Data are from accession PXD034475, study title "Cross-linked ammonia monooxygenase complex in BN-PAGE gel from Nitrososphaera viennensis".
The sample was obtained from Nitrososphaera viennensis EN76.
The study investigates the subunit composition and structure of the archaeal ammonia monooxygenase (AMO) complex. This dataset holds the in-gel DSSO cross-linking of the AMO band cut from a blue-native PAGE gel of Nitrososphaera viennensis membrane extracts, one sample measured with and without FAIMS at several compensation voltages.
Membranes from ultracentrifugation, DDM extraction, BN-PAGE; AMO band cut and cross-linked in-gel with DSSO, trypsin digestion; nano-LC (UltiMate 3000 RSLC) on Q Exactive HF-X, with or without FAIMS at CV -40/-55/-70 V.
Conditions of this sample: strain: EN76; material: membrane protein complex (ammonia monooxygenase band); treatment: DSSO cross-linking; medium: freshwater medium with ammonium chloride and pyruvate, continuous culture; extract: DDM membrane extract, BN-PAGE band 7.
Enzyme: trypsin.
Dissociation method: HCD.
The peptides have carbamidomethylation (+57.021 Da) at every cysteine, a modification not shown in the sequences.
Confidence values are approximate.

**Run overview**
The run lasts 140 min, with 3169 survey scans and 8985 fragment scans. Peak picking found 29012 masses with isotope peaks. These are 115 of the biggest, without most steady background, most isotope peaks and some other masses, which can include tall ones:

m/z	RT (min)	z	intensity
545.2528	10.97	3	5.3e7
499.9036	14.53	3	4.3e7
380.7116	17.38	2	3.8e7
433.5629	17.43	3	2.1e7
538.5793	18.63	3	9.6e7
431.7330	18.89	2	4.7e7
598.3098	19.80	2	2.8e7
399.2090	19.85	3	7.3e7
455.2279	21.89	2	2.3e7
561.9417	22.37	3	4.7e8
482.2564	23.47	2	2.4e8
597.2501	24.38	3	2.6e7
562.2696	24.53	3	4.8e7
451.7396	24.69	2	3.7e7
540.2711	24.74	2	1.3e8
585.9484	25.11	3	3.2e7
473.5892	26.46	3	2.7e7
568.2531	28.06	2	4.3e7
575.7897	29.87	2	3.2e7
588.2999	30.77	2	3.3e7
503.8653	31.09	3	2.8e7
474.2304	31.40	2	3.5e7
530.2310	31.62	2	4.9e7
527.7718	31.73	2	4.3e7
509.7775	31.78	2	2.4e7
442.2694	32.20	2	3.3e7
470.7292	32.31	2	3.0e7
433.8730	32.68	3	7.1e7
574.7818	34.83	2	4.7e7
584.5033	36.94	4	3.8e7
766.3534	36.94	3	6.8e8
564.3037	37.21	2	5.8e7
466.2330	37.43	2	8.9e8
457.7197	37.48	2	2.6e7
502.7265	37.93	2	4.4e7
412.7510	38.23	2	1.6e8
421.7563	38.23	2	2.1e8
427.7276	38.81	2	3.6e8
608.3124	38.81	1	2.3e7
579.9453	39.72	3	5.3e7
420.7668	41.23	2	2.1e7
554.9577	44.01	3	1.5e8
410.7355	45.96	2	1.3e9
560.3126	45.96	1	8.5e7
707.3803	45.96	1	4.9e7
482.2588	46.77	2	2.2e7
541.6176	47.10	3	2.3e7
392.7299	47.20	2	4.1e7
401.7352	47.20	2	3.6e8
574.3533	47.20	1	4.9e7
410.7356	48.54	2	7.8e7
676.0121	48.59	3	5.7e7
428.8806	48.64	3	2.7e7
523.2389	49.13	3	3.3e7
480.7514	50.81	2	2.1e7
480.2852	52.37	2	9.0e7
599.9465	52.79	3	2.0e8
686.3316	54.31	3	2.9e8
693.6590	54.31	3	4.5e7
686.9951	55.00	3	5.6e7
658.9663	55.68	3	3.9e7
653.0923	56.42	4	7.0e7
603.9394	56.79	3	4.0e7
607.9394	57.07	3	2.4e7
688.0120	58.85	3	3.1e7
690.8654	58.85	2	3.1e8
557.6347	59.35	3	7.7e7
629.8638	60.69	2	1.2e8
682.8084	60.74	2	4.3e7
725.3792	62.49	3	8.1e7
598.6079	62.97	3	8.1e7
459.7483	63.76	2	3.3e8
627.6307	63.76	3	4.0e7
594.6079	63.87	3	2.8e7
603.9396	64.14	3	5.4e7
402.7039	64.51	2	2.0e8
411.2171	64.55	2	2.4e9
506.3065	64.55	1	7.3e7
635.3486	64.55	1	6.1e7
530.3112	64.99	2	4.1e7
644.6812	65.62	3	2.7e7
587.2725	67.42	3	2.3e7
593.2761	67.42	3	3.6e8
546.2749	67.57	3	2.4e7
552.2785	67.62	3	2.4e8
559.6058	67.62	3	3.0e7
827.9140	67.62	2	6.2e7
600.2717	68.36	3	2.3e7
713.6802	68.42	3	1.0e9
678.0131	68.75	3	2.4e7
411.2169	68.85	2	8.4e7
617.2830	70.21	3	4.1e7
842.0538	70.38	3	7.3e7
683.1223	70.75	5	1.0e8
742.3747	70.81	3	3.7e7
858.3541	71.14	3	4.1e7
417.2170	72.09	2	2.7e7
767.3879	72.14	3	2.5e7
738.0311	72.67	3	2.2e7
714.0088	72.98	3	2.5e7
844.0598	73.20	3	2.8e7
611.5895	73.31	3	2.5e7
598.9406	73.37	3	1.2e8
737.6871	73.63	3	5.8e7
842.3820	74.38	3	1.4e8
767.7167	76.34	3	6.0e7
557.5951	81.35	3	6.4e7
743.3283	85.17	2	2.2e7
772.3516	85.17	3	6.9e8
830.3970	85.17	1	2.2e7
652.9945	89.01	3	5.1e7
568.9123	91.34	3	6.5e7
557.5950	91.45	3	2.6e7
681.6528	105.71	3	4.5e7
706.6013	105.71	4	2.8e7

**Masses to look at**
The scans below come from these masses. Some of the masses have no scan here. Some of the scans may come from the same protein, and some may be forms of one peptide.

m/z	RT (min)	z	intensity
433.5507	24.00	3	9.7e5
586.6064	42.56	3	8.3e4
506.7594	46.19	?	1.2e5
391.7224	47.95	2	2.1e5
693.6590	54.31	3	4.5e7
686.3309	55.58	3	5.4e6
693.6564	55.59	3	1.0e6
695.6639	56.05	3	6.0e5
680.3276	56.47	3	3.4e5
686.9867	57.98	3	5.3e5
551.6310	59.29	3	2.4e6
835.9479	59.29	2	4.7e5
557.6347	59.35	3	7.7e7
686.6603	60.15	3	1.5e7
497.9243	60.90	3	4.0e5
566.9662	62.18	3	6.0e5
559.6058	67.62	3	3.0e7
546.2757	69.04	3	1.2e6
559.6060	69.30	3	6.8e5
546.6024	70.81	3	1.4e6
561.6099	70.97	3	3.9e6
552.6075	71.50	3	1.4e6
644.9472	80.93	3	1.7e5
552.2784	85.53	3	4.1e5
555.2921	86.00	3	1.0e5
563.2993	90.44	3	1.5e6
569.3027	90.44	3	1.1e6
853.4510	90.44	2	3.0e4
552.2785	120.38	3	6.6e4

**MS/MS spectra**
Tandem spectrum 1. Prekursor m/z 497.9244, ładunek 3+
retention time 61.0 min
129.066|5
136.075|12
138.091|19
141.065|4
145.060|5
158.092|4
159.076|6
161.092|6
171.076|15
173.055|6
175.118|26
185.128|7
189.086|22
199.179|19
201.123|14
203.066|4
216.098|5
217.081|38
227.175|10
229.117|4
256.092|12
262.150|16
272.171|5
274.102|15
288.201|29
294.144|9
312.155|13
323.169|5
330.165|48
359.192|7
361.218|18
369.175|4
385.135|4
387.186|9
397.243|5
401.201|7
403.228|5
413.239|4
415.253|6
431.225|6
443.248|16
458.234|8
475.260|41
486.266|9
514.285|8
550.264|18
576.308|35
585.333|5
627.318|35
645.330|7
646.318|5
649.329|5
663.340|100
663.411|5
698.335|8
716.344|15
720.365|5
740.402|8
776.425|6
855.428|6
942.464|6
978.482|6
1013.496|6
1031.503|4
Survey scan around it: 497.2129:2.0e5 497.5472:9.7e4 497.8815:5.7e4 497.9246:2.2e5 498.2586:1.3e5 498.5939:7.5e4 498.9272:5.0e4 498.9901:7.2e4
Peak labels:
- internal AS-H2O, 141.07
- y1-NH3, 158.09
- internal AS, 159.08
- y1, 175.12
- internal IA, 185.13
- a2, 189.09
- internal LI-CO, 199.18
- internal IS, 201.12
- internal SD, 203.07
- internal TN, 216.10
- b2, 217.08
- internal LI, 227.18
- internal DL, 229.12
- internal ASD-H2O, 256.09
- y2, 262.15
- internal ASD, 274.10
- b3-H2O, 312.16
- y6-H2O²⁺, 323.17
- b3, 330.17
- y3, 361.22
- internal IASD, 387.19
- internal DLIA, 413.24
- a4, 415.25
- b4, 443.25
- y4-NH3, 458.23
- y4, 475.26
- b5, 514.29
- y5, 576.31
- y6-H2O, 645.33
- y6-NH3, 646.32
- y6, 663.34
- b7-H2O, 698.34
- b7, 716.34
- y7, 776.43
- y9, 978.48
- y10-H2O, 1031.50
Best match: TDLIASDISTNVSR
Estimated confidence: 99%
From: Uncharacterized protein (NVIE_016740, A0A060HS03)

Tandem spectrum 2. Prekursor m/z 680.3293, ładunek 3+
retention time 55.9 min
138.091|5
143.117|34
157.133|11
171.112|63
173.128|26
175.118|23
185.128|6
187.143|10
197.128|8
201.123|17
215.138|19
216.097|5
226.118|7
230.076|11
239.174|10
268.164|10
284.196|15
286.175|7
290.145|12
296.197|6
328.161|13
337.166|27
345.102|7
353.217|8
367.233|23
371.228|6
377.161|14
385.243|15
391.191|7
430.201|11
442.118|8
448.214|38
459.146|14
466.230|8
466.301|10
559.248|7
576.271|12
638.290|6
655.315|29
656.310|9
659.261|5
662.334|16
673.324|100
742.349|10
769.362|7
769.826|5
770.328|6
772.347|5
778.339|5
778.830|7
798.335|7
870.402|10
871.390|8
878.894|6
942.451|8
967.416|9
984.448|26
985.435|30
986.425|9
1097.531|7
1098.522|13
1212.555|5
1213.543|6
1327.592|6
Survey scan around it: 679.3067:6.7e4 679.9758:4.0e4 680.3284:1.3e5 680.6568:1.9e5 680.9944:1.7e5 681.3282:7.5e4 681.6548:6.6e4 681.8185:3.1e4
Peak labels:
- a2, 143.12
- internal AI-CO, 157.13
- b2, 171.11
- internal TV-CO, 173.13
- y1, 175.12
- internal AI, 185.13
- internal IT-CO, 187.14
- internal IT-H2O, 197.13
- internal TV, 201.12
- internal IT, 215.14
- y4-NH3²⁺, 216.10
- internal PQ, 226.12
- internal ND, 230.08
- internal AIT-H2O, 268.16
- b3, 284.20
- internal AIT, 286.18
- y2, 290.15
- y6-H2O²⁺, 328.16
- y6²⁺, 337.17
- internal DND, 345.10
- b4-H2O, 367.23
- b4, 385.24
- y3, 391.19
- y4-H2O, 430.20
- y4, 448.21
- internal NDND, 459.15
- b5-H2O, 466.30
- y5-NH3, 559.25
- y5, 576.27
- y6-H2O, 655.32
- y6, 673.32
- y7-H2O, 769.36
- y14-NH3²⁺, 769.83
- y14-NH3²⁺ isotope, 770.33
- y14²⁺, 778.34
- y8, 870.40
- b9, 942.45
- y9-NH3, 967.42
- y9, 984.45
- y10, 1097.53
- y11, 1212.56
Best match: VAITVNDNDLNT[-18.0106]NPQGTDR
Estimated confidence: 80%
From: Uncharacterized protein (NVIE_016740, A0A060HS03), if the peptide is right

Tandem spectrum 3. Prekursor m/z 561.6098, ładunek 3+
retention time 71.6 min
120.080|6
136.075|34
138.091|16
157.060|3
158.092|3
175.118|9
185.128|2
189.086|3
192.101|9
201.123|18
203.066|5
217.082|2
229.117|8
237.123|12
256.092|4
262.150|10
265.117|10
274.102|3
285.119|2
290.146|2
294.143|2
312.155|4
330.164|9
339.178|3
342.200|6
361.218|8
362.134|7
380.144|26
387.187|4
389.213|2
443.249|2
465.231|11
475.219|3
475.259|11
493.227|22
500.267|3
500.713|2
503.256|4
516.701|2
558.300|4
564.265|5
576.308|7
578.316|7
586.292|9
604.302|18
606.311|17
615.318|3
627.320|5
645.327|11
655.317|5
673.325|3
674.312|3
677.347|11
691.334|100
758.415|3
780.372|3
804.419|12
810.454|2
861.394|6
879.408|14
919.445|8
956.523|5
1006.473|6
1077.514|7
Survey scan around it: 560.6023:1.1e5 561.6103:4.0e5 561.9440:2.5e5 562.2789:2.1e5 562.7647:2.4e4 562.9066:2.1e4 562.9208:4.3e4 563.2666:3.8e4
Peak labels:
- imm. Y, 136.08
- y1-NH3, 158.09
- y1, 175.12
- internal IA, 185.13
- internal TD-CO, 189.09
- internal IS, 201.12
- internal SD, 203.07
- internal TD, 217.08
- internal DL, 229.12
- a2, 237.12
- internal ASD-H2O, 256.09
- y2, 262.15
- b2, 265.12
- internal ASD, 274.10
- y5-NH3²⁺, 294.14
- internal TDL-H2O, 312.16
- internal TDL, 330.16
- internal DLI, 342.20
- y3, 361.22
- b3-H2O, 362.13
- b3, 380.14
- internal IASD, 387.19
- internal TDLI, 443.25
- a4, 465.23
- b4-H2O, 475.22
- y4, 475.26
- b4, 493.23
- a5, 578.32
- y5-H2O, 586.29
- y5, 604.30
- b5, 606.31
- y6-H2O, 673.33
- y6-NH3, 674.31
- b6, 677.35
- y6, 691.33
- y7, 804.42
- b8-H2O, 861.39
- b8, 879.41
- y8, 919.45
- y9, 1006.47
- y10, 1077.51
Best match: YTDLIASDIST[+27.9949]NVSR
Estimated confidence: 45%
Alternative assignments: YTDLIASDIS[+27.9949]TNVSR (35%); YTDLIASDISTNVS[+27.9949]R (5%)
From: Uncharacterized protein (NVIE_016740, A0A060HS03)

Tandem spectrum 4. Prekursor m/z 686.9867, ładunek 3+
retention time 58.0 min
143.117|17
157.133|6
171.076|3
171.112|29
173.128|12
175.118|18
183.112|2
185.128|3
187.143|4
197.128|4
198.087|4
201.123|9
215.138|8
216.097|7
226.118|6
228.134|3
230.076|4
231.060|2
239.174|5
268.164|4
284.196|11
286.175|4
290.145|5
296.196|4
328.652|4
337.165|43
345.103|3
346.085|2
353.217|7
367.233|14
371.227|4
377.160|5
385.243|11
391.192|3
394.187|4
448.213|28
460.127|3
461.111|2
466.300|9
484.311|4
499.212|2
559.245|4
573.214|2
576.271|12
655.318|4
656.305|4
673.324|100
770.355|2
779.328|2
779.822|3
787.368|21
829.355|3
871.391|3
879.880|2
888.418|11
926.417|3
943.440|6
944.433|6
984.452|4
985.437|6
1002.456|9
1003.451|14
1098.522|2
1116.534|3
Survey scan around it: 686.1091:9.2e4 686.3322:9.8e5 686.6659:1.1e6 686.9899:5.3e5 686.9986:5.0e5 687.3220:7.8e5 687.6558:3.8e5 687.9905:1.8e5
Peak labels:
- a2, 143.12
- internal AI-CO, 157.13
- b2, 171.11
- internal TV-CO, 173.13
- y1, 175.12
- internal TV-H2O, 183.11
- internal AI, 185.13
- internal IT-CO, 187.14
- internal IT-H2O, 197.13
- internal TV, 201.12
- internal IT, 215.14
- y4-NH3²⁺, 216.10
- internal PQ, 226.12
- internal LN, 228.13
- internal N[+0.9840]D, 231.06
- internal AIT-H2O, 268.16
- b3, 284.20
- internal AIT, 286.18
- y2, 290.15
- y6-NH3²⁺, 328.65
- y6²⁺, 337.17
- internal N[+0.9840]DN[+0.9840], 346.09
- b4-H2O, 367.23
- b4, 385.24
- y3, 391.19
- y7²⁺, 394.19
- y4, 448.21
- internal N[+0.9840]DN[+0.9840]D, 461.11
- b5-H2O, 466.30
- b5, 484.31
- internal PQGTD, 499.21
- y5-NH3, 559.25
- y5, 576.27
- y6-H2O, 655.32
- y6, 673.32
- y14-H2O²⁺, 779.33
- y7, 787.37
- y15-NH3²⁺, 829.36
- y8-NH3, 871.39
- y8, 888.42
- y9-H2O, 984.45
- y9-NH3, 985.44
- y9, 1002.46
- y10-NH3, 1098.52
Best match: VAITVN[+0.9840]DN[+0.9840]DLNTNPQGTDR
Estimated confidence: 40%
Alternative assignments: VAITVN[+0.9840]DNDLN[+0.9840]TNPQGTDR (30%); VAITVNDN[+0.9840]DLN[+0.9840]TNPQGTDR (25%)
From: Uncharacterized protein (NVIE_016740, A0A060HS03)

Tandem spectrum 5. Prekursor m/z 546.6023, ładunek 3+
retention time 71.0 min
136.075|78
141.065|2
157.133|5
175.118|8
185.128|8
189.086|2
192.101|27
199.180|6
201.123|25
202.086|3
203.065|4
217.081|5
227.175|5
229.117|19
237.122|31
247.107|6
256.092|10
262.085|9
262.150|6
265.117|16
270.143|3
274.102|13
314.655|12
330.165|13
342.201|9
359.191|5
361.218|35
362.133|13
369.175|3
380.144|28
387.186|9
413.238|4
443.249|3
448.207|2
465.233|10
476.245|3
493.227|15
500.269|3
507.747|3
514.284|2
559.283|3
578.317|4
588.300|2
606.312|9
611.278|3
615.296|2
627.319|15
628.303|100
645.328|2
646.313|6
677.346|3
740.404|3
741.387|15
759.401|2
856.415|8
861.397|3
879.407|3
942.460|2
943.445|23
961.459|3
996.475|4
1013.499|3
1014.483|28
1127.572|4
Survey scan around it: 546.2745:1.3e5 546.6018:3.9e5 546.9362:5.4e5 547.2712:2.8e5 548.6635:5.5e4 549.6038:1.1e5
Compared with scan 1, the neutral mass is about 146.03 Da heavier. The peaks in common include scan 1's y1, y2 and y3.
Peak labels:
- imm. Y, 136.08
- internal IA-CO, 157.13
- y1, 175.12
- internal IA, 185.13
- internal ST, 189.09
- internal LI-CO, 199.18
- internal IS, 201.12
- internal SD, 203.07
- internal TD, 217.08
- internal LI, 227.18
- internal DL, 229.12
- a2, 237.12
- b2-H2O, 247.11
- internal ASD-H2O, 256.09
- y2, 262.15
- b2, 265.12
- internal ASD, 274.10
- y6-H2O²⁺, 314.66
- internal TDL, 330.17
- internal DLI, 342.20
- y3, 361.22
- b3-H2O, 362.13
- b3, 380.14
- internal IASD, 387.19
- internal DLIA, 413.24
- internal TDLI, 443.25
- a4, 465.23
- b4, 493.23
- y10-H2O²⁺, 507.75
- y5, 559.28
- a5, 578.32
- b5-H2O, 588.30
- b5, 606.31
- y6-H2O, 628.30
- y6, 646.31
- b6, 677.35
- y7-H2O, 741.39
- y7, 759.40
- y8-H2O, 856.42
- b8-H2O, 861.40
- b8, 879.41
- y9-H2O, 943.45
- y9, 961.46
- y10-H2O, 1014.48
- y11-H2O, 1127.57
Best match: YTDLIASDISTN[-17.0265]VSR
Estimated confidence: 70%
From: Uncharacterized protein (NVIE_016740, A0A060HS03), if the peptide is right

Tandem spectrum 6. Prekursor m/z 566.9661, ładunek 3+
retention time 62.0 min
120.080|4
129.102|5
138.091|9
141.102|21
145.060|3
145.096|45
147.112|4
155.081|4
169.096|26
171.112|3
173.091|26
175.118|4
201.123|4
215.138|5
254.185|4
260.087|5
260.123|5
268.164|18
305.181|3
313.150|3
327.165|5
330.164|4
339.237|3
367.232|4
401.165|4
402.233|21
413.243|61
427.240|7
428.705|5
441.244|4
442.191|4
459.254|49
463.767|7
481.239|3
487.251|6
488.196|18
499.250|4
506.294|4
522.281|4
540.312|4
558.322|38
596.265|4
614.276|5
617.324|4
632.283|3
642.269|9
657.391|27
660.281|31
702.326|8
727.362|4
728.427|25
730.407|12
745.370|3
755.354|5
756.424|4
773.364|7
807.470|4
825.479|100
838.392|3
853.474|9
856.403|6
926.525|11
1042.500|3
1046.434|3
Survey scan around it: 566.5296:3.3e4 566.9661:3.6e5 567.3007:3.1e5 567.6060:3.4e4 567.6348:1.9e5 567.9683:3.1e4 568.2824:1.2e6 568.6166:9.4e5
Peak labels:
- y1-H2O, 129.10
- internal PA-CO, 141.10
- internal SG, 145.06
- a2, 145.10
- y1, 147.11
- b2-H2O, 155.08
- internal PA, 169.10
- internal AV, 171.11
- b2, 173.09
- internal IT, 215.14
- internal SGS[+27.9949], 260.09
- b3, 260.12
- internal PAV, 268.16
- y3, 305.18
- internal GPGT, 313.15
- internal DIT, 330.16
- internal PAVV, 367.23
- internal GS[+27.9949]ID, 401.17
- y4, 402.23
- y9²⁺, 413.24
- y5-H2O, 441.24
- y5, 459.25
- y10²⁺, 463.77
- y6-H2O, 540.31
- y6, 558.32
- a7, 632.28
- b7-H2O, 642.27
- y7, 657.39
- b7, 660.28
- y8, 728.43
- a8, 745.37
- b8-H2O, 755.35
- b8, 773.36
- y9-H2O, 807.47
- y9, 825.48
- b9-H2O, 856.40
- y10, 926.53
- b11, 1042.50
Best match: TASGS[+27.9949]IDITPAVVGPGTK
Estimated confidence: 60%
Alternative assignments: TAS[+27.9949]GSIDITPAVVGPGTK (5%)
From: Uncharacterized protein (NVIE_016740, A0A060HS03), if the peptide is right

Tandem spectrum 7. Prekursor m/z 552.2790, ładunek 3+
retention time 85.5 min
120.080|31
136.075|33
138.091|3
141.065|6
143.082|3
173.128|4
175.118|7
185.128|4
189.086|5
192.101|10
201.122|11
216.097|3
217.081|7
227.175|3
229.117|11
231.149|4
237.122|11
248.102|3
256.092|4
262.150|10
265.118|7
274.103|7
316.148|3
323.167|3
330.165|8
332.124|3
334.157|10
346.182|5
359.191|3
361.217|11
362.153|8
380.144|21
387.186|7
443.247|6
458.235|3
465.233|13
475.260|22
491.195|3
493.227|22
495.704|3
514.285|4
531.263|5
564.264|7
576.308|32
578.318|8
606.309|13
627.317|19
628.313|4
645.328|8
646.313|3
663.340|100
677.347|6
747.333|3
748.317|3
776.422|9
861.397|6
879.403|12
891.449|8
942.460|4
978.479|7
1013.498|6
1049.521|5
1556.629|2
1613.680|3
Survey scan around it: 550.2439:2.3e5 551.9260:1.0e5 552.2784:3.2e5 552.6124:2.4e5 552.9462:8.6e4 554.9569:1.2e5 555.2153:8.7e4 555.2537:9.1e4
Compared with scan 1, the neutral mass is about 163.06 Da heavier. Recurring here: scan 1's y1, y2, y3, y4, y5, y6, y7 and y9. Shifted by that mass: that scan's b2 to 380.14 (b3 here), b3 to 493.23 (b4 here), b4 to 606.31 (b5 here), b5 to 677.35 (b6 here), b7 to 879.40 (b8 here).
Peak labels:
- imm. Y, 136.08
- internal IS-CO, 173.13
- y1, 175.12
- internal IA, 185.13
- internal ST, 189.09
- internal IS, 201.12
- internal TN, 216.10
- internal TD, 217.08
- internal LI, 227.18
- internal DL, 229.12
- a2, 237.12
- internal ASD-H2O, 256.09
- y2, 262.15
- b2, 265.12
- internal ASD, 274.10
- internal SDI, 316.15
- y6-H2O²⁺, 323.17
- internal TDL, 330.17
- y3, 361.22
- b3, 380.14
- internal IASD, 387.19
- internal TDLI, 443.25
- y4-NH3, 458.24
- a4, 465.23
- y4, 475.26
- b4, 493.23
- y5, 576.31
- a5, 578.32
- b5, 606.31
- y6-H2O, 645.33
- y6-NH3, 646.31
- y6, 663.34
- b6, 677.35
- y7, 776.42
- b8-H2O, 861.40
- b8, 879.40
- y8, 891.45
- y9, 978.48
- y10, 1049.52
Best match: YTDLIASDISTNVSR
Estimated confidence: 99%
From: Uncharacterized protein (NVIE_016740, A0A060HS03)

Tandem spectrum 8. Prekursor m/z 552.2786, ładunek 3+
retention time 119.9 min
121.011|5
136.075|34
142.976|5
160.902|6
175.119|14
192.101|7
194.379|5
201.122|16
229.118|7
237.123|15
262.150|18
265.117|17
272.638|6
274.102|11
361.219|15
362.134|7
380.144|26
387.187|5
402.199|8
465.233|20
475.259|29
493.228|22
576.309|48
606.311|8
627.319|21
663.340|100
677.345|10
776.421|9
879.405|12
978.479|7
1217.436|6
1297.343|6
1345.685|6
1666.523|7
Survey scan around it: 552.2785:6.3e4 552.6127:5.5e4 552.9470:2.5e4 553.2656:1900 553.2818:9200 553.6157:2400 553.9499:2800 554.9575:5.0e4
The same precursor as scan 7, but 34 min later. The peaks in common include scan 7's y1, y2, y3, y4, y5, y6, y7 and y9.
Peak labels:
- imm. Y, 136.08
- y1, 175.12
- internal IS, 201.12
- internal DL, 229.12
- a2, 237.12
- y2, 262.15
- b2, 265.12
- internal ASD, 274.10
- y3, 361.22
- b3-H2O, 362.13
- b3, 380.14
- internal IASD, 387.19
- internal STNV, 402.20
- a4, 465.23
- y4, 475.26
- b4, 493.23
- y5, 576.31
- b5, 606.31
- y6, 663.34
- b6, 677.35
- y7, 776.42
- b8, 879.41
- y9, 978.48
Best match: YTDLIASDISTNVSR
Estimated confidence: 99%
From: Uncharacterized protein (NVIE_016740, A0A060HS03)

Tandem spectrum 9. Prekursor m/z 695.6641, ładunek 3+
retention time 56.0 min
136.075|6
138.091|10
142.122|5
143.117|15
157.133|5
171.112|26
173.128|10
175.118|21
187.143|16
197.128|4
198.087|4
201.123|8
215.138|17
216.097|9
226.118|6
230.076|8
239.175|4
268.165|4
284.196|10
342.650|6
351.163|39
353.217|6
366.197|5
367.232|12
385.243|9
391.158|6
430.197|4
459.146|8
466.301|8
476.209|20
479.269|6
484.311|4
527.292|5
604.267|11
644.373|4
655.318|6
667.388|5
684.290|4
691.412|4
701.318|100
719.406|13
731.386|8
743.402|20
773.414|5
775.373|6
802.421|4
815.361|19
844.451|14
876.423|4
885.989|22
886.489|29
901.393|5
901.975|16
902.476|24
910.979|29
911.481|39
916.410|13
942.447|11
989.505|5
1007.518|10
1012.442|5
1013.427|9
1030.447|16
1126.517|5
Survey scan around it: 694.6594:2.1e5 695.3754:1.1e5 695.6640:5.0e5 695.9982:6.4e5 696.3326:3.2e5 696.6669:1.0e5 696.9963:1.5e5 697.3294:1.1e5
Peak labels:
- a2, 143.12
- b2, 171.11
- internal TV-CO, 173.13
- y1, 175.12
- internal IT-CO, 187.14
- internal IT-H2O, 197.13
- internal NT-H2O, 198.09
- internal TV, 201.12
- internal IT, 215.14
- internal NT, 216.10
- internal PQ, 226.12
- internal ND, 230.08
- b3, 284.20
- y6-NH3²⁺, 342.65
- y6²⁺, 351.16
- b4-H2O, 367.23
- b4, 385.24
- internal NDND, 459.15
- b5-H2O, 466.30
- y4, 476.21
- b5, 484.31
- y5, 604.27
- y6-NH3, 684.29
- y6, 701.32
- y7, 815.36
- y16²⁺, 901.39
- y8, 916.41
- b9, 942.45
- y9-H2O, 1012.44
- y9-NH3, 1013.43
- y9, 1030.45
- y10-NH3, 1126.52
Best match: VAITVNDNDLNTNPQGT[+27.9949]DR
Estimated confidence: 85%
From: Uncharacterized protein (NVIE_016740, A0A060HS03)

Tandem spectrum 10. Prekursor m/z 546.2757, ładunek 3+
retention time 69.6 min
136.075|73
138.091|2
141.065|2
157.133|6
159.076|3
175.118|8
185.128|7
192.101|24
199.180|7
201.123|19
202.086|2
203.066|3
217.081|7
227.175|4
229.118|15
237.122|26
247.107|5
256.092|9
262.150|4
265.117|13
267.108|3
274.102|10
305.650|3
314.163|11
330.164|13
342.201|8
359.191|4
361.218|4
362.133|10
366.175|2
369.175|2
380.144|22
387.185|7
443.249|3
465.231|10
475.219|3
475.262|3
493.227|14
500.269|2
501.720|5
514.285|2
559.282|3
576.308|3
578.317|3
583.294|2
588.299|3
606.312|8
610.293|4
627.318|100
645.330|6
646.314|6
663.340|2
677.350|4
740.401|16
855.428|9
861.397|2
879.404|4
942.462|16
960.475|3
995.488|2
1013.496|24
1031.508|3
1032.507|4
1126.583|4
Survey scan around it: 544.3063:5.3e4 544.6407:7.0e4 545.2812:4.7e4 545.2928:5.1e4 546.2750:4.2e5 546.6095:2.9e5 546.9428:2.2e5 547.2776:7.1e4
Peak labels: no assignments
Best match: unknown

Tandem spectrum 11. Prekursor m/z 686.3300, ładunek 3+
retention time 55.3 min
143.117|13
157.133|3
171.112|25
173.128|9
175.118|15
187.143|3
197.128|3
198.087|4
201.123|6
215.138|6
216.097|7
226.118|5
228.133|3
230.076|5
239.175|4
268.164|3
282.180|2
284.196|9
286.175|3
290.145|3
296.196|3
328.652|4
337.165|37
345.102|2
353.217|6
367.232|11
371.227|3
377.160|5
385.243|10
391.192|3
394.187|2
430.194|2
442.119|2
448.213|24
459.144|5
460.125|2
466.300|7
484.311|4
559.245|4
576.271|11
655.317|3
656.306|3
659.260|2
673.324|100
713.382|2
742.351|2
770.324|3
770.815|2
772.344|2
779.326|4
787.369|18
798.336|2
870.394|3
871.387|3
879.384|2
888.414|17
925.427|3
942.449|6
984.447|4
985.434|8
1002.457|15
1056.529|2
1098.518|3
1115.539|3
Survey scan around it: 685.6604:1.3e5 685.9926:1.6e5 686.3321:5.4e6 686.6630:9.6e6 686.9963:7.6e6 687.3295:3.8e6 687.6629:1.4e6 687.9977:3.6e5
Relative to scan 9, the neutral mass is about 28.00 Da lighter. Recurring here: scan 9's b2, b3, b4, b5, b9 and y1. Shifted by that mass, divided by the ion's charge: scan 9's y4 to 448.21, y5 to 576.27, y6 to 673.32, y6²⁺ to 337.17, y7 to 787.37.
Peak labels:
- a2, 143.12
- b2, 171.11
- internal TV-CO, 173.13
- y1, 175.12
- internal IT-CO, 187.14
- internal IT-H2O, 197.13
- internal TV, 201.12
- internal IT, 215.14
- y4-NH3²⁺, 216.10
- internal PQ, 226.12
- internal LN, 228.13
- internal ND, 230.08
- internal AIT-H2O, 268.16
- b3, 284.20
- internal AIT, 286.18
- y2, 290.15
- y6-NH3²⁺, 328.65
- y6²⁺, 337.17
- internal DND, 345.10
- b4-H2O, 367.23
- b4, 385.24
- y3, 391.19
- y7²⁺, 394.19
- internal TVND, 430.19
- y4, 448.21
- internal NDND, 459.14
- b5-H2O, 466.30
- b5, 484.31
- y5-NH3, 559.25
- y5, 576.27
- y6-H2O, 655.32
- y6, 673.32
- b7, 713.38
- y7, 787.37
- y8-NH3, 871.39
- y8, 888.41
- b9-NH3, 925.43
- b9, 942.45
- y9-H2O, 984.45
- y9-NH3, 985.43
- y9, 1002.46
- y10-NH3, 1098.52
- y10, 1115.54
Best match: VAITVNDNDLNTNPQGTDR
Estimated confidence: 99%
From: Uncharacterized protein (NVIE_016740, A0A060HS03)

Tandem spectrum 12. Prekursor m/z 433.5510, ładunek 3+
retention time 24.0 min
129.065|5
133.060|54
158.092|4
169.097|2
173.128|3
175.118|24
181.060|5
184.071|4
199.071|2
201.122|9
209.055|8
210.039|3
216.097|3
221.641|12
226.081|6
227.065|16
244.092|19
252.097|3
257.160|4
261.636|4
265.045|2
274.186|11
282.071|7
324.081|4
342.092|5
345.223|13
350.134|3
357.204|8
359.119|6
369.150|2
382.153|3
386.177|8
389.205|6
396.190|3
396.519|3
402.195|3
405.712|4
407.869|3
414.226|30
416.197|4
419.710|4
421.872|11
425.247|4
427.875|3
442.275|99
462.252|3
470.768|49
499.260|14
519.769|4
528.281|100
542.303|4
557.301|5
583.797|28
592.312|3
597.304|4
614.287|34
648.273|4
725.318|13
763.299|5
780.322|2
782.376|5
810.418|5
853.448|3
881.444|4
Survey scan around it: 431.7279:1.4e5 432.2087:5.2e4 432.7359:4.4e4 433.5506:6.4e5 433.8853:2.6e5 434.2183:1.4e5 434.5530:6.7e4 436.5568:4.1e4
Peak labels:
- y1-NH3, 158.09
- internal PA, 169.10
- y1, 175.12
- a2, 216.10
- y4²⁺, 221.64
- b2-H2O, 226.08
- b2-NH3, 227.07
- b2, 244.09
- y2-NH3, 257.16
- y2, 274.19
- b3-NH3, 342.09
- y3, 345.22
- y6²⁺, 357.20
- b3, 359.12
- internal NRD, 386.18
- y7-NH3²⁺, 405.71
- y7²⁺, 414.23
- y4-NH3, 425.25
- prec-NH3³⁺, 427.88
- y4, 442.28
- y8-NH3²⁺, 462.25
- y8²⁺, 470.77
- internal DLNR, 499.26
- y9-NH3²⁺, 519.77
- y9²⁺, 528.28
- y5, 557.30
- y10-NH3²⁺, 583.80
- y10²⁺, 592.31
- b6-NH3, 725.32
- y7-NH3, 810.42
Best match: DQDLNRDPAVR
Estimated confidence: 99%
From: Uncharacterized protein (NVIE_016740, A0A060HS03)

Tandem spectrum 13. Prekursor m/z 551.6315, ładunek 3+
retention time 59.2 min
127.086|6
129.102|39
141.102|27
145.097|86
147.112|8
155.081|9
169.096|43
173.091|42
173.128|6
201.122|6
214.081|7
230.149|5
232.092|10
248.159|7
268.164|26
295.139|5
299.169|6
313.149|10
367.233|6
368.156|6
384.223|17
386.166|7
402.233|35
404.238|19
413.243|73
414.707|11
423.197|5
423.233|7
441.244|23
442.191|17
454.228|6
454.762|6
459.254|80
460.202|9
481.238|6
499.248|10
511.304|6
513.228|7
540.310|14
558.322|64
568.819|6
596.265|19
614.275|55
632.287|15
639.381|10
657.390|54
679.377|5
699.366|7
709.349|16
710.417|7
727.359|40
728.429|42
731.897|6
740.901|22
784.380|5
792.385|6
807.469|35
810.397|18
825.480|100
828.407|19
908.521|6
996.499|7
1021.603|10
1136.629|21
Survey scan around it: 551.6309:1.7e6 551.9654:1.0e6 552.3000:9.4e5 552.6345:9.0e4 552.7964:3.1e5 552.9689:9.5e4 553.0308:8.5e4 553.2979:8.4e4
Peak labels:
- y1-H2O, 129.10
- internal PA-CO, 141.10
- a2, 145.10
- y1, 147.11
- b2-H2O, 155.08
- internal PA, 169.10
- b2, 173.09
- internal SGS[-18.0106], 214.08
- y2-H2O, 230.15
- y2, 248.16
- internal PAV, 268.16
- internal GPGT, 313.15
- internal PAVV, 367.23
- b5-H2O, 368.16
- y4-H2O, 384.22
- b5, 386.17
- y4, 402.23
- y9-H2O²⁺, 404.24
- y9²⁺, 413.24
- y5-H2O, 441.24
- y10-H2O²⁺, 454.76
- y5, 459.25
- b6-H2O, 481.24
- b6, 499.25
- y11-H2O²⁺, 511.30
- y6-H2O, 540.31
- y6, 558.32
- y12-H2O²⁺, 568.82
- b7-H2O, 596.27
- b7, 614.28
- y7-H2O, 639.38
- y7, 657.39
- a8, 699.37
- b8-H2O, 709.35
- y8-H2O, 710.42
- b8, 727.36
- y8, 728.43
- y16-H2O²⁺, 731.90
- y16²⁺, 740.90
- y9-H2O, 807.47
- b9-H2O, 810.40
- y9, 825.48
- b9, 828.41
- y10-H2O, 908.52
- b11, 996.50
- y11-H2O, 1021.60
- y12-H2O, 1136.63
Best match: TASGS[-18.0106]IDITPAVVGPGTK
Estimated confidence: 40%
Alternative assignments: TAS[-18.0106]GSIDITPAVVGPGTK (35%)
From: Uncharacterized protein (NVIE_016740, A0A060HS03), if the peptide is right

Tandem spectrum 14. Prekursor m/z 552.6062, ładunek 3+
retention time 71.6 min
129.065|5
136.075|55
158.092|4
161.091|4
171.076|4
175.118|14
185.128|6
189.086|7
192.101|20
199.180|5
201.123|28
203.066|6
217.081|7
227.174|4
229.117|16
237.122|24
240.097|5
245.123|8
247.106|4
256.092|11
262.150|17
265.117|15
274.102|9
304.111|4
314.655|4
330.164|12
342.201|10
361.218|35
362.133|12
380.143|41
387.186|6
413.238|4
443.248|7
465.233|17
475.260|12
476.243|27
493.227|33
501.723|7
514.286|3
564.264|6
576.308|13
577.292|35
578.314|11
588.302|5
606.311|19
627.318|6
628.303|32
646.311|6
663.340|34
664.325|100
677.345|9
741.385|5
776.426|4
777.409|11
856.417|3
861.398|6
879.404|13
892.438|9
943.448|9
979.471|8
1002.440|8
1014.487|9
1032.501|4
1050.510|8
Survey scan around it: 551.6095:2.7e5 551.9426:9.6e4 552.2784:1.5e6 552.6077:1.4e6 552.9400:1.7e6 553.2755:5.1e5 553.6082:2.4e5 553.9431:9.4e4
Compared with scan 7, this peptide measures about 0.98 Da heavier. The peaks in common include that scan's b3, b4, b5, b6, b8, y1, y2 and y3. Moved by the same mass: that scan's y4 to 476.24, y5 to 577.29, y6 to 664.33, y7 to 777.41, y8 to 892.44.
Peak labels:
- imm. Y, 136.08
- y1-NH3, 158.09
- internal ST-CO, 161.09
- internal ST-H2O, 171.08
- y1, 175.12
- internal IA, 185.13
- internal ST, 189.09
- internal LI-CO, 199.18
- internal IS, 201.12
- internal SD, 203.07
- internal TD, 217.08
- internal LI, 227.17
- internal DL, 229.12
- a2, 237.12
- y2-NH3, 245.12
- b2-H2O, 247.11
- internal ASD-H2O, 256.09
- y2, 262.15
- b2, 265.12
- internal ASD, 274.10
- internal STN[+0.9840], 304.11
- internal TDL, 330.16
- internal DLI, 342.20
- y3, 361.22
- b3-H2O, 362.13
- b3, 380.14
- internal IASD, 387.19
- internal DLIA, 413.24
- internal TDLI, 443.25
- a4, 465.23
- y4, 476.24
- b4, 493.23
- y5, 577.29
- a5, 578.31
- b5-H2O, 588.30
- b5, 606.31
- y6-H2O, 646.31
- y6, 664.33
- b6, 677.35
- y7, 777.41
- b8-H2O, 861.40
- b8, 879.40
- y8, 892.44
- y9, 979.47
- y10-H2O, 1032.50
- y10, 1050.51
Best match: YTDLIASDISTN[+0.9840]VSR
Estimated confidence: 98%
From: Uncharacterized protein (NVIE_016740, A0A060HS03)

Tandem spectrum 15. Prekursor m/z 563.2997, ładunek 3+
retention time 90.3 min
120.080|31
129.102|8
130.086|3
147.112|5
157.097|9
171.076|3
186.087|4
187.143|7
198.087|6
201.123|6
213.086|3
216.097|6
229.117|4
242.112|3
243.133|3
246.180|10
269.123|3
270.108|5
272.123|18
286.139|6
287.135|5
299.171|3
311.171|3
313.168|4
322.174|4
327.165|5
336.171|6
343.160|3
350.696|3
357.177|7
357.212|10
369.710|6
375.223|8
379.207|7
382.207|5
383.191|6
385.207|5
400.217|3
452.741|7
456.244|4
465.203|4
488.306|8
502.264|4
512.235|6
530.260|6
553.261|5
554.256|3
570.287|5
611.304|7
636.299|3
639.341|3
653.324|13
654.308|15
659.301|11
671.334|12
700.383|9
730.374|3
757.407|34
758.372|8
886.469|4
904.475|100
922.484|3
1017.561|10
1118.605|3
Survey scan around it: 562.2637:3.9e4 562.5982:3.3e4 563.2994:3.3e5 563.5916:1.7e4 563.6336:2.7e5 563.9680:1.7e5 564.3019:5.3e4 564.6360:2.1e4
Peak labels:
- imm. F, 120.08
- a2, 129.10
- y1-NH3, 130.09
- y1, 147.11
- b2, 157.10
- internal AN, 186.09
- internal NT-H2O, 198.09
- internal DL-CO, 201.12
- internal T[-18.0106]E, 213.09
- internal NT, 216.10
- internal DL, 229.12
- internal EI, 243.13
- y2, 246.18
- internal ANT-H2O, 269.12
- internal GT[-18.0106]E, 270.11
- b3, 272.12
- internal GDL, 286.14
- internal ANT, 287.14
- internal LAN, 299.17
- y6²⁺, 350.70
- internal GDLA, 357.18
- y3-H2O, 357.21
- y3, 375.22
- y7²⁺, 379.21
- internal GT[-18.0106]EI, 383.19
- b4, 385.21
- internal LANT, 400.22
- y8²⁺, 452.74
- b5, 456.24
- y4, 488.31
- b6-NH3, 553.26
- b6, 570.29
- b7-H2O, 653.32
- b7-NH3, 654.31
- b7, 671.33
- y6, 700.38
- y7, 757.41
- y8-H2O, 886.47
- y8, 904.48
- y9, 1017.56
- y10, 1118.61
Best match: VGDLANTIFGT[-18.0106]EIEVK
Estimated confidence: 55%
Alternative assignments: VGDLANTIFGTE[-18.0106]IEVK (35%)
From: Uncharacterized protein (NVIE_016740, A0A060HS03)

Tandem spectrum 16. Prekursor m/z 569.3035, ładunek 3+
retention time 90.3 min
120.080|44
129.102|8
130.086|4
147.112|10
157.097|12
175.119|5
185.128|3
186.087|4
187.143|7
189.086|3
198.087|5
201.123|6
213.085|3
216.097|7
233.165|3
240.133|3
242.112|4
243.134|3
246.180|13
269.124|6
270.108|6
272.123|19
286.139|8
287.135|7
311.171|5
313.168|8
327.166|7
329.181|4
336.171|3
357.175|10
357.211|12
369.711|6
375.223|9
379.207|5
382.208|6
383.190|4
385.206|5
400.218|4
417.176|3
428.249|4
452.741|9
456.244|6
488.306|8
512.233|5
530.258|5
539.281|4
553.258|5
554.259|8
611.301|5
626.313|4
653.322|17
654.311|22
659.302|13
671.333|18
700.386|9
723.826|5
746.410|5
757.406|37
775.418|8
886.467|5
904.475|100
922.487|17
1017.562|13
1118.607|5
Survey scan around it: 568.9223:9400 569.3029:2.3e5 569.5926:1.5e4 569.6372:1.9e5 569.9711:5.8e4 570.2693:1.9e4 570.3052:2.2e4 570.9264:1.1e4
Peak labels:
- imm. F, 120.08
- a2, 129.10
- y1-NH3, 130.09
- y1, 147.11
- b2, 157.10
- internal LA, 185.13
- internal AN, 186.09
- internal NT-H2O, 198.09
- internal NT, 216.10
- internal EI, 243.13
- y2, 246.18
- internal ANT-H2O, 269.12
- b3, 272.12
- internal GDL, 286.14
- internal ANT, 287.14
- internal NTI-H2O, 311.17
- internal NTI, 329.18
- internal GDLA, 357.18
- y3-H2O, 357.21
- y3, 375.22
- y7-H2O²⁺, 379.21
- b4, 385.21
- internal LANT, 400.22
- a5, 428.25
- y8-H2O²⁺, 452.74
- b5, 456.24
- y4, 488.31
- b6-NH3, 553.26
- b7-H2O, 653.32
- b7-NH3, 654.31
- b7, 671.33
- y6-H2O, 700.39
- y7-H2O, 757.41
- y7, 775.42
- y8-H2O, 904.48
- y8, 922.49
- y9-H2O, 1017.56
- y10-H2O, 1118.61
Best match: VGDLANTIFGTEIEVK
Estimated confidence: 99%
From: Uncharacterized protein (NVIE_016740, A0A060HS03)

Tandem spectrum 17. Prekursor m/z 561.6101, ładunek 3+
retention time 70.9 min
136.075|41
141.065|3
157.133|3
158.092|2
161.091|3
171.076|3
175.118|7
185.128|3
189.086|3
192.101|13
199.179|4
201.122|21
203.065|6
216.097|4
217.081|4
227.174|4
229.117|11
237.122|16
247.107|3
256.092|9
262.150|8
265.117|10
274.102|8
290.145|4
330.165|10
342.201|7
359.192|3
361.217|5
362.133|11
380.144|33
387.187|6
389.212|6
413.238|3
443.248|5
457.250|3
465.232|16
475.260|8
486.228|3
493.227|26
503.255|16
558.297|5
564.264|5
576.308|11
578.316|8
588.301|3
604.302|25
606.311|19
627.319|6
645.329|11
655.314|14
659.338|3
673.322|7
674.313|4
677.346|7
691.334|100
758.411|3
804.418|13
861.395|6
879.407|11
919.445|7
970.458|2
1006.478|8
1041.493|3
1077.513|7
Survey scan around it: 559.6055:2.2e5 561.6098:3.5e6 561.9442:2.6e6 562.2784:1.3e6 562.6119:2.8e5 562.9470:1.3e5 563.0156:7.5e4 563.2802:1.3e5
Compared with scan 7, this peptide measures about 27.99 Da heavier. The peaks in common include that scan's b2, b3, b4, b5, b6, b8 and y1. Moved by the same mass: that scan's y2 to 290.15, y3 to 389.21, y4 to 503.26, y5 to 604.30, y6 to 691.33.
Peak labels:
- imm. Y, 136.08
- internal IA-CO, 157.13
- y1-NH3, 158.09
- internal ST-CO, 161.09
- internal ST-H2O, 171.08
- y1, 175.12
- internal IA, 185.13
- internal ST, 189.09
- internal LI-CO, 199.18
- internal IS, 201.12
- internal SD, 203.07
- internal TN, 216.10
- internal TD, 217.08
- internal LI, 227.17
- internal DL, 229.12
- a2, 237.12
- b2-H2O, 247.11
- internal ASD-H2O, 256.09
- b2, 265.12
- internal ASD, 274.10
- y2, 290.15
- internal TDL, 330.17
- internal DLI, 342.20
- b3-H2O, 362.13
- b3, 380.14
- internal IASD, 387.19
- y3, 389.21
- internal DLIA, 413.24
- internal TDLI, 443.25
- a4, 465.23
- y4-NH3, 486.23
- b4, 493.23
- y4, 503.26
- a5, 578.32
- b5-H2O, 588.30
- y5, 604.30
- b5, 606.31
- b6-H2O, 659.34
- y6-H2O, 673.32
- y6-NH3, 674.31
- b6, 677.35
- y6, 691.33
- y7, 804.42
- b8-H2O, 861.40
- b8, 879.41
- y8, 919.45
- y9, 1006.48
- y10, 1077.51
Best match: YTDLIASDISTNVS[+27.9949]R
Estimated confidence: 65%
Alternative assignments: YTDLIASDIS[+27.9949]TNVSR (20%); YTDLIASDIST[+27.9949]NVSR (5%)
From: Uncharacterized protein (NVIE_016740, A0A060HS03)

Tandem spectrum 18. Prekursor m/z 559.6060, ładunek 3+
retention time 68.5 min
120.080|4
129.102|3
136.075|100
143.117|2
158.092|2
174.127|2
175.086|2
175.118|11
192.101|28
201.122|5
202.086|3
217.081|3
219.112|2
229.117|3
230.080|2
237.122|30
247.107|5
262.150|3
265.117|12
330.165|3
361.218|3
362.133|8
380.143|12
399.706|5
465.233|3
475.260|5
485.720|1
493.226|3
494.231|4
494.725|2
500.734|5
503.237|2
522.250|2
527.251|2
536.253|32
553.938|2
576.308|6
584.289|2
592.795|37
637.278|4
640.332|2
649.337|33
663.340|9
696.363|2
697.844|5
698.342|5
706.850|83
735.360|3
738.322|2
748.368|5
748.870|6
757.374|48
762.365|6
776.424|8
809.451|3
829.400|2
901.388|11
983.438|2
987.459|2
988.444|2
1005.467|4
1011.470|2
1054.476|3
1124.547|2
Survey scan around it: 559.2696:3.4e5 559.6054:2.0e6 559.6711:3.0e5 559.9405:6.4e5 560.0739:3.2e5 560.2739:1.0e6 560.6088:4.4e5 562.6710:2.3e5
Relative to scan 7, the neutral mass is about 21.98 Da heavier. The peaks in common include that scan's b4, y1, y2, y3, y4, y5, y6 and y7. Shifted by that mass: scan 7's b8 to 901.39.
Peak labels:
- imm. Y, 136.08
- y1-NH3, 158.09
- y1, 175.12
- internal IS, 201.12
- internal TD, 217.08
- internal DL, 229.12
- a2, 237.12
- b2-H2O, 247.11
- y2, 262.15
- b2, 265.12
- internal TDL, 330.17
- y3, 361.22
- b3-H2O, 362.13
- b3, 380.14
- a4, 465.23
- y4, 475.26
- b4, 493.23
- y9²⁺, 500.73
- y10-H2O²⁺, 527.25
- y10²⁺, 536.25
- y5, 576.31
- y11²⁺, 592.80
- y12-H2O²⁺, 640.33
- y12²⁺, 649.34
- y6, 663.34
- y13-H2O²⁺, 697.84
- y13-NH3²⁺, 698.34
- y13²⁺, 706.85
- y14-H2O²⁺, 748.37
- y14-H2O²⁺ isotope, 748.87
- y14²⁺, 757.37
- y7, 776.42
- b8, 901.39
- y9-NH3, 983.44
- y10-NH3, 1054.48
Best match: YTDLIASDISTNVSR plus a sodium ion in place of a proton (+21.982 Da), site not determined
Estimated confidence: 90%
From: Uncharacterized protein (NVIE_016740, A0A060HS03)

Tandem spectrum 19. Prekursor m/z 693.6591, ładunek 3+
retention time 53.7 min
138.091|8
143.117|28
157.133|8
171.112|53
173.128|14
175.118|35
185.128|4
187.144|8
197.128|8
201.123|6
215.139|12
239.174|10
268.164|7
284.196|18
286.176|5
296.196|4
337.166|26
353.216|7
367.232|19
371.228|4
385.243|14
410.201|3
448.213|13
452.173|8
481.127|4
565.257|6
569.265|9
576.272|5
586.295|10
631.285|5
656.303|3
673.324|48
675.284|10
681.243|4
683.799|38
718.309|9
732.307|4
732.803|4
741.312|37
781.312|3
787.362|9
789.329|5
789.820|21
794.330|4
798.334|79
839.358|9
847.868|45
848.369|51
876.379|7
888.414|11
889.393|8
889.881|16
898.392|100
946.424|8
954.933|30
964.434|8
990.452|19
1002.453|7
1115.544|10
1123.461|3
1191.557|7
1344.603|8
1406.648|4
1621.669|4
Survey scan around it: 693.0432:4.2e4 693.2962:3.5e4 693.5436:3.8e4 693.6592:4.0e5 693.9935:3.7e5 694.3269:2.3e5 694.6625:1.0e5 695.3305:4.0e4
Relative to scan 11, the neutral mass is about 21.99 Da heavier. Recurring here: scan 11's y4, y5, y6, y6²⁺, y7, y8, y9 and y10. Moved by the same mass: that scan's b9 to 964.43.
Peak labels:
- a2, 143.12
- internal AI-CO, 157.13
- b2, 171.11
- internal TV-CO, 173.13
- y1, 175.12
- internal AI, 185.13
- internal IT-CO, 187.14
- internal IT-H2O, 197.13
- internal TV, 201.12
- internal IT, 215.14
- internal AIT-H2O, 268.16
- b3, 284.20
- internal AIT, 286.18
- y6²⁺, 337.17
- b4-H2O, 367.23
- b4, 385.24
- y4, 448.21
- internal NDND[+21.9819], 481.13
- y5, 576.27
- y6-NH3, 656.30
- y6, 673.32
- y12-NH3²⁺, 675.28
- y12²⁺, 683.80
- y13-H2O²⁺, 732.31
- y13-NH3²⁺, 732.80
- y13²⁺, 741.31
- y7, 787.36
- y14-H2O²⁺, 789.33
- y14-NH3²⁺, 789.82
- y14²⁺, 798.33
- y15-NH3²⁺, 839.36
- y15²⁺, 847.87
- y15²⁺ isotope, 848.37
- y8, 888.41
- y16-H2O²⁺, 889.39
- y16-NH3²⁺, 889.88
- y16²⁺, 898.39
- b9-H2O, 946.42
- y17²⁺, 954.93
- b9, 964.43
- y18²⁺, 990.45
- y9, 1002.45
- y10, 1115.54
- b11, 1191.56
- b13, 1406.65
Best match: VAITVNDNDLNTNPQGTDR, carrying a sodium ion in place of a proton (+21.982 Da) at an undetermined site
Estimated confidence: 90%
From: Uncharacterized protein (NVIE_016740, A0A060HS03)

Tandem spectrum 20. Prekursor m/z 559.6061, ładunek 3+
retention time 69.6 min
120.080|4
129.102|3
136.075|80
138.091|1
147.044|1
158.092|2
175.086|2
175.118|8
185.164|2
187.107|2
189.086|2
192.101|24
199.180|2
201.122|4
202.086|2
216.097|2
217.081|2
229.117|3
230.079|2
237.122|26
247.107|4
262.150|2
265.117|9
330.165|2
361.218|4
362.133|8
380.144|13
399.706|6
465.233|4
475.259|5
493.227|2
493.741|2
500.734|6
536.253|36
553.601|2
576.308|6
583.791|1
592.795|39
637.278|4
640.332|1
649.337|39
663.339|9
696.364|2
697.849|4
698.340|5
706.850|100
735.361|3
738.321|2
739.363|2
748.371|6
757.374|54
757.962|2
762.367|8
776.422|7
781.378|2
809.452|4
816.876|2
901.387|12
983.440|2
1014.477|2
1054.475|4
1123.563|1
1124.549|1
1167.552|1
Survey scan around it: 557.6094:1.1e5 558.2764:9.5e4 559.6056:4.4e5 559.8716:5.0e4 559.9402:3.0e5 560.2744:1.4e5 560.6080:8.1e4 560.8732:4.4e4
Same precursor as scan 18. Recurring here: scan 18's y6, y7, y9²⁺, y10²⁺, y11²⁺, y12²⁺, y13²⁺ and y14²⁺.
Peak labels:
- imm. Y, 136.08
- y1-NH3, 158.09
- y1, 175.12
- internal VS, 187.11
- internal ST, 189.09
- internal IS, 201.12
- internal TN, 216.10
- internal TD, 217.08
- internal DL, 229.12
- a2, 237.12
- b2-H2O, 247.11
- y2, 262.15
- b2, 265.12
- internal TDL, 330.17
- y3, 361.22
- b3-H2O, 362.13
- b3, 380.14
- a4, 465.23
- y4, 475.26
- b4, 493.23
- y9²⁺, 500.73
- y10²⁺, 536.25
- prec-H2O³⁺, 553.60
- y5, 576.31
- y11-H2O²⁺, 583.79
- y11²⁺, 592.80
- y12-H2O²⁺, 640.33
- y12²⁺, 649.34
- y6, 663.34
- y13-H2O²⁺, 697.85
- y13-NH3²⁺, 698.34
- y13²⁺, 706.85
- y14-H2O²⁺, 748.37
- y14²⁺, 757.37
- y7, 776.42
- b8, 901.39
- y9-NH3, 983.44
- b9, 1014.48
- y10-NH3, 1054.48
- y11-NH3, 1167.55
Best match: YTDLIASDISTNVSR + a sodium ion in place of a proton (+21.982 Da) (site open)
Estimated confidence: 90%
From: Uncharacterized protein (NVIE_016740, A0A060HS03)

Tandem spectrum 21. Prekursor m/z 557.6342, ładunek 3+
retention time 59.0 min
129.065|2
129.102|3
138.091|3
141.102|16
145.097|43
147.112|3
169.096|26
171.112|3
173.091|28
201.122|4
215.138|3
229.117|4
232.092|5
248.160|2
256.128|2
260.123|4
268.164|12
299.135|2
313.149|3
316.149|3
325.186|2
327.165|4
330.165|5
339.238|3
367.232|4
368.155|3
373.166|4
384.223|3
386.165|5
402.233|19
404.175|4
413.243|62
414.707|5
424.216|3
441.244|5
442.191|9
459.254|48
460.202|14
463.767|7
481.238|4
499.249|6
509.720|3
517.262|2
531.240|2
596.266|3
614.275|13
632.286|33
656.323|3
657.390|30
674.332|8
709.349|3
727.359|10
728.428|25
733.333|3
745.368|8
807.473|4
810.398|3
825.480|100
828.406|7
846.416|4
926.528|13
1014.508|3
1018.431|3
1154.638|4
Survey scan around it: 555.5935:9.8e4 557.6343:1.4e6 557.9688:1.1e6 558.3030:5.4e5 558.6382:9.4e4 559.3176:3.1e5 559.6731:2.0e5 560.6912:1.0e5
Peak labels:
- y1-H2O, 129.10
- internal PA-CO, 141.10
- a2, 145.10
- y1, 147.11
- internal PA, 169.10
- internal AV, 171.11
- b2, 173.09
- internal SI, 201.12
- internal IT, 215.14
- internal ID, 229.12
- internal SGS, 232.09
- y2, 248.16
- internal PGT, 256.13
- b3, 260.12
- internal PAV, 268.16
- b4-H2O, 299.14
- internal GPGT, 313.15
- internal SID, 316.15
- internal DIT, 330.17
- internal PAVV, 367.23
- y4-H2O, 384.22
- b5-H2O, 386.17
- y4, 402.23
- b5, 404.18
- y9²⁺, 413.24
- y5-H2O, 441.24
- y5, 459.25
- y10²⁺, 463.77
- b6-H2O, 499.25
- b6, 517.26
- b7-H2O, 614.28
- b7, 632.29
- y7, 657.39
- b8-H2O, 727.36
- y8, 728.43
- b8, 745.37
- y9-H2O, 807.47
- y9, 825.48
- b9-H2O, 828.41
- b9, 846.42
- y10, 926.53
- b11, 1014.51
- y12, 1154.64
Best match: TASGSIDITPAVVGPGTK
Estimated confidence: 99%
From: Uncharacterized protein (NVIE_016740, A0A060HS03)

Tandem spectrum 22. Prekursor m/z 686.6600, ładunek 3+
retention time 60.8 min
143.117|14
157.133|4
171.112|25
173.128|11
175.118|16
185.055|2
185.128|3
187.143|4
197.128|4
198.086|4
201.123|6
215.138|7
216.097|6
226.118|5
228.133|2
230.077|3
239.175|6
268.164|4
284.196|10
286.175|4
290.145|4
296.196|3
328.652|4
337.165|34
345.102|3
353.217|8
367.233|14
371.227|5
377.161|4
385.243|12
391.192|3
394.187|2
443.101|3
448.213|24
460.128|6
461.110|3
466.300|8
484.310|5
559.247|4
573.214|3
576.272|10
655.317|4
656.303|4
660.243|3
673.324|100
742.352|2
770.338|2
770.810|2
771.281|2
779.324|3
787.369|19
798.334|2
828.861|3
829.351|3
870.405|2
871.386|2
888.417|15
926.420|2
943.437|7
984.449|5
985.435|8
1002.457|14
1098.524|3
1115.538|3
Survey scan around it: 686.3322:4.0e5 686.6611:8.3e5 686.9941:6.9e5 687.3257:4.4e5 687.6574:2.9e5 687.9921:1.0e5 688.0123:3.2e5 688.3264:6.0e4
Against scan 11, this peptide measures about 0.99 Da heavier. The peaks in common include scan 11's y5, y6, y6²⁺, y7, y7²⁺, y8, y9 and y10. Shifted by that mass: scan 11's b9 to 943.44.
Peak labels:
- a2, 143.12
- internal AI-CO, 157.13
- b2, 171.11
- internal TV-CO, 173.13
- y1, 175.12
- internal AI, 185.13
- internal IT-CO, 187.14
- internal IT-H2O, 197.13
- internal TV, 201.12
- internal IT, 215.14
- y4-NH3²⁺, 216.10
- internal PQ, 226.12
- internal LN, 228.13
- internal DN, 230.08
- internal AIT-H2O, 268.16
- b3, 284.20
- internal AIT, 286.18
- y2, 290.15
- y6-NH3²⁺, 328.65
- y6²⁺, 337.17
- internal N[+0.9840]DN, 345.10
- b4-H2O, 367.23
- b4, 385.24
- y3, 391.19
- y7²⁺, 394.19
- y4, 448.21
- internal N[+0.9840]DND, 460.13
- b5-H2O, 466.30
- b5, 484.31
- y5-NH3, 559.25
- y5, 576.27
- y6-H2O, 655.32
- y6-NH3, 656.30
- y6, 673.32
- y7-NH3, 770.34
- y14-NH3²⁺, 779.32
- y7, 787.37
- y15-NH3²⁺, 828.86
- y8-H2O, 870.41
- y8-NH3, 871.39
- y8, 888.42
- b9, 943.44
- y9-H2O, 984.45
- y9-NH3, 985.44
- y9, 1002.46
- y10, 1115.54
Best match: VAITVN[+0.9840]DNDLNTNPQGTDR
Estimated confidence: 55%
Alternative assignments: VAITVNDN[+0.9840]DLNTNPQGTDR (40%)
From: Uncharacterized protein (NVIE_016740, A0A060HS03)

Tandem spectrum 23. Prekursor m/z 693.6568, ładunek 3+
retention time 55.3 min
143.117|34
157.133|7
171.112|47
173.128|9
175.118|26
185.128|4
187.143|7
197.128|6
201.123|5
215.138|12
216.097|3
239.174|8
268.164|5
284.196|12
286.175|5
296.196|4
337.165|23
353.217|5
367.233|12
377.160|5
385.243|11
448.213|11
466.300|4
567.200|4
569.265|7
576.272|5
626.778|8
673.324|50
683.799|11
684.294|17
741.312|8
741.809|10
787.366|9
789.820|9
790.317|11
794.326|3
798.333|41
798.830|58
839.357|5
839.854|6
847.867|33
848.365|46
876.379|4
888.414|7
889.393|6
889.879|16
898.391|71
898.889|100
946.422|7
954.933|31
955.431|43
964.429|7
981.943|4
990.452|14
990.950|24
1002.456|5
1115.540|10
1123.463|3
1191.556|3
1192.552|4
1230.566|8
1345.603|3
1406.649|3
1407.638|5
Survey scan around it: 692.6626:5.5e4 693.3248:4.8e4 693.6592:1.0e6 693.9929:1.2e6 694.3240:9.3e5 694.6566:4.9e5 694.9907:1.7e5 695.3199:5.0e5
The same precursor as scan 19, but 2 min later. A modification may sit on another residue here, which would move the fragments between the two sites. Recurring here: scan 19's y9, y10, y13²⁺, y14²⁺, y15²⁺, y16²⁺, y17²⁺ and y18²⁺.
Peak labels:
- a2, 143.12
- internal AI-CO, 157.13
- b2, 171.11
- internal TV-CO, 173.13
- y1, 175.12
- internal AI, 185.13
- internal IT-CO, 187.14
- internal IT-H2O, 197.13
- internal TV, 201.12
- internal IT, 215.14
- y4-NH3²⁺, 216.10
- internal AIT-H2O, 268.16
- b3, 284.20
- internal AIT, 286.18
- y6²⁺, 337.17
- b4-H2O, 367.23
- b4, 385.24
- y4, 448.21
- b5-H2O, 466.30
- y5, 576.27
- y6, 673.32
- y13²⁺, 741.31
- y13²⁺ isotope, 741.81
- y7, 787.37
- y14-NH3²⁺, 789.82
- y14-NH3²⁺ isotope, 790.32
- y14²⁺, 798.33
- y14²⁺ isotope, 798.83
- y15-NH3²⁺, 839.36
- y15-NH3²⁺ isotope, 839.85
- y15²⁺, 847.87
- y15²⁺ isotope, 848.37
- y8, 888.41
- y16-H2O²⁺, 889.39
- y16-NH3²⁺, 889.88
- y16²⁺, 898.39
- y16²⁺ isotope, 898.89
- b9-H2O, 946.42
- y17²⁺, 954.93
- y17²⁺ isotope, 955.43
- b9, 964.43
- y18-NH3²⁺, 981.94
- y18²⁺, 990.45
- y18²⁺ isotope, 990.95
- y9, 1002.46
- y10, 1115.54
- b11, 1191.56
- b11 isotope, 1192.55
- y11, 1230.57
- b13, 1406.65
Best match: VAITVNDNDLNTNPQGTDR and a sodium ion in place of a proton (+21.982 Da), position not fixed by the fragments
Estimated confidence: 90%
From: Uncharacterized protein (NVIE_016740, A0A060HS03)

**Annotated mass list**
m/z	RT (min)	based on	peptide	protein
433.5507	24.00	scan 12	DQDLNRDPAVR	Uncharacterized protein (A0A060HS03)
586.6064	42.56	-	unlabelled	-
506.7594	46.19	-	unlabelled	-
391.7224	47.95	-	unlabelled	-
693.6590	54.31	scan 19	VAITVNDNDLNTNPQGTDR + a sodium ion in place of a proton (+21.982 Da) (site open)	Uncharacterized protein (A0A060HS03)
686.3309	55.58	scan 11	VAITVNDNDLNTNPQGTDR	Uncharacterized protein (A0A060HS03)
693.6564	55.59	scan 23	VAITVNDNDLNTNPQGTDR with a sodium ion in place of a proton (+21.982 Da) (unlocalised)	Uncharacterized protein (A0A060HS03)
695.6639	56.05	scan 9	VAITVNDNDLNTNPQGT[+27.9949]DR	Uncharacterized protein (A0A060HS03)
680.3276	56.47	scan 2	VAITVNDNDLNT[-18.0106]NPQGTDR (uncertain)	Uncharacterized protein (A0A060HS03), if the peptide is right
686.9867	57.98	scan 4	VAITVN[+0.9840]DN[+0.9840]DLNTNPQGTDR (site uncertain)	Uncharacterized protein (A0A060HS03)
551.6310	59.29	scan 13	TASGS[-18.0106]IDITPAVVGPGTK (only a guess)	Uncharacterized protein (A0A060HS03), if the peptide is right
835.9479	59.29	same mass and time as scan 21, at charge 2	TASGSIDITPAVVGPGTK	Uncharacterized protein (A0A060HS03)
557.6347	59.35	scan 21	TASGSIDITPAVVGPGTK	Uncharacterized protein (A0A060HS03)
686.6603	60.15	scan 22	VAITVN[+0.9840]DNDLNTNPQGTDR (site uncertain)	Uncharacterized protein (A0A060HS03)
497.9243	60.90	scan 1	TDLIASDISTNVSR	Uncharacterized protein (A0A060HS03)
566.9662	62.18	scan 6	TASGS[+27.9949]IDITPAVVGPGTK (uncertain)	Uncharacterized protein (A0A060HS03), if the peptide is right
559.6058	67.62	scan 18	YTDLIASDISTNVSR, carrying a sodium ion in place of a proton (+21.982 Da) at an undetermined site	Uncharacterized protein (A0A060HS03)
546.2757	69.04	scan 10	unlabelled	-
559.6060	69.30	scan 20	YTDLIASDISTNVSR with a sodium ion in place of a proton (+21.982 Da) (unlocalised)	Uncharacterized protein (A0A060HS03)
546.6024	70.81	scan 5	YTDLIASDISTN[-17.0265]VSR (uncertain)	Uncharacterized protein (A0A060HS03), if the peptide is right
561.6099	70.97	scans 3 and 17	YTDLIASDISTNVS[+27.9949]R (site uncertain)	Uncharacterized protein (A0A060HS03)
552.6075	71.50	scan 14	YTDLIASDISTN[+0.9840]VSR	Uncharacterized protein (A0A060HS03)
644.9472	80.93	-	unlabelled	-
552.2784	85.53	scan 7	YTDLIASDISTNVSR	Uncharacterized protein (A0A060HS03)
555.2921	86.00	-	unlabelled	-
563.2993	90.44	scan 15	VGDLANTIFGT[-18.0106]EIEVK (site uncertain)	Uncharacterized protein (A0A060HS03)
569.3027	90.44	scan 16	VGDLANTIFGTEIEVK	Uncharacterized protein (A0A060HS03)
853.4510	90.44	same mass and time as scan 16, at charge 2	VGDLANTIFGTEIEVK	Uncharacterized protein (A0A060HS03)
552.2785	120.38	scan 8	YTDLIASDISTNVSR	Uncharacterized protein (A0A060HS03)

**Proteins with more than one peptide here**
- Scans 1, 3, 4, 7, 8, 9, 11, 12, 14, 15, 16, 17, 18, 19, 20, 21, 22 and 23: 6 peptides of Uncharacterized protein (NVIE_016740, A0A060HS03). These scans cover residues 735-745, 793-823 and 831-867 of its 1202 residues. Scans 2, 5, 6 and 13 may belong here too.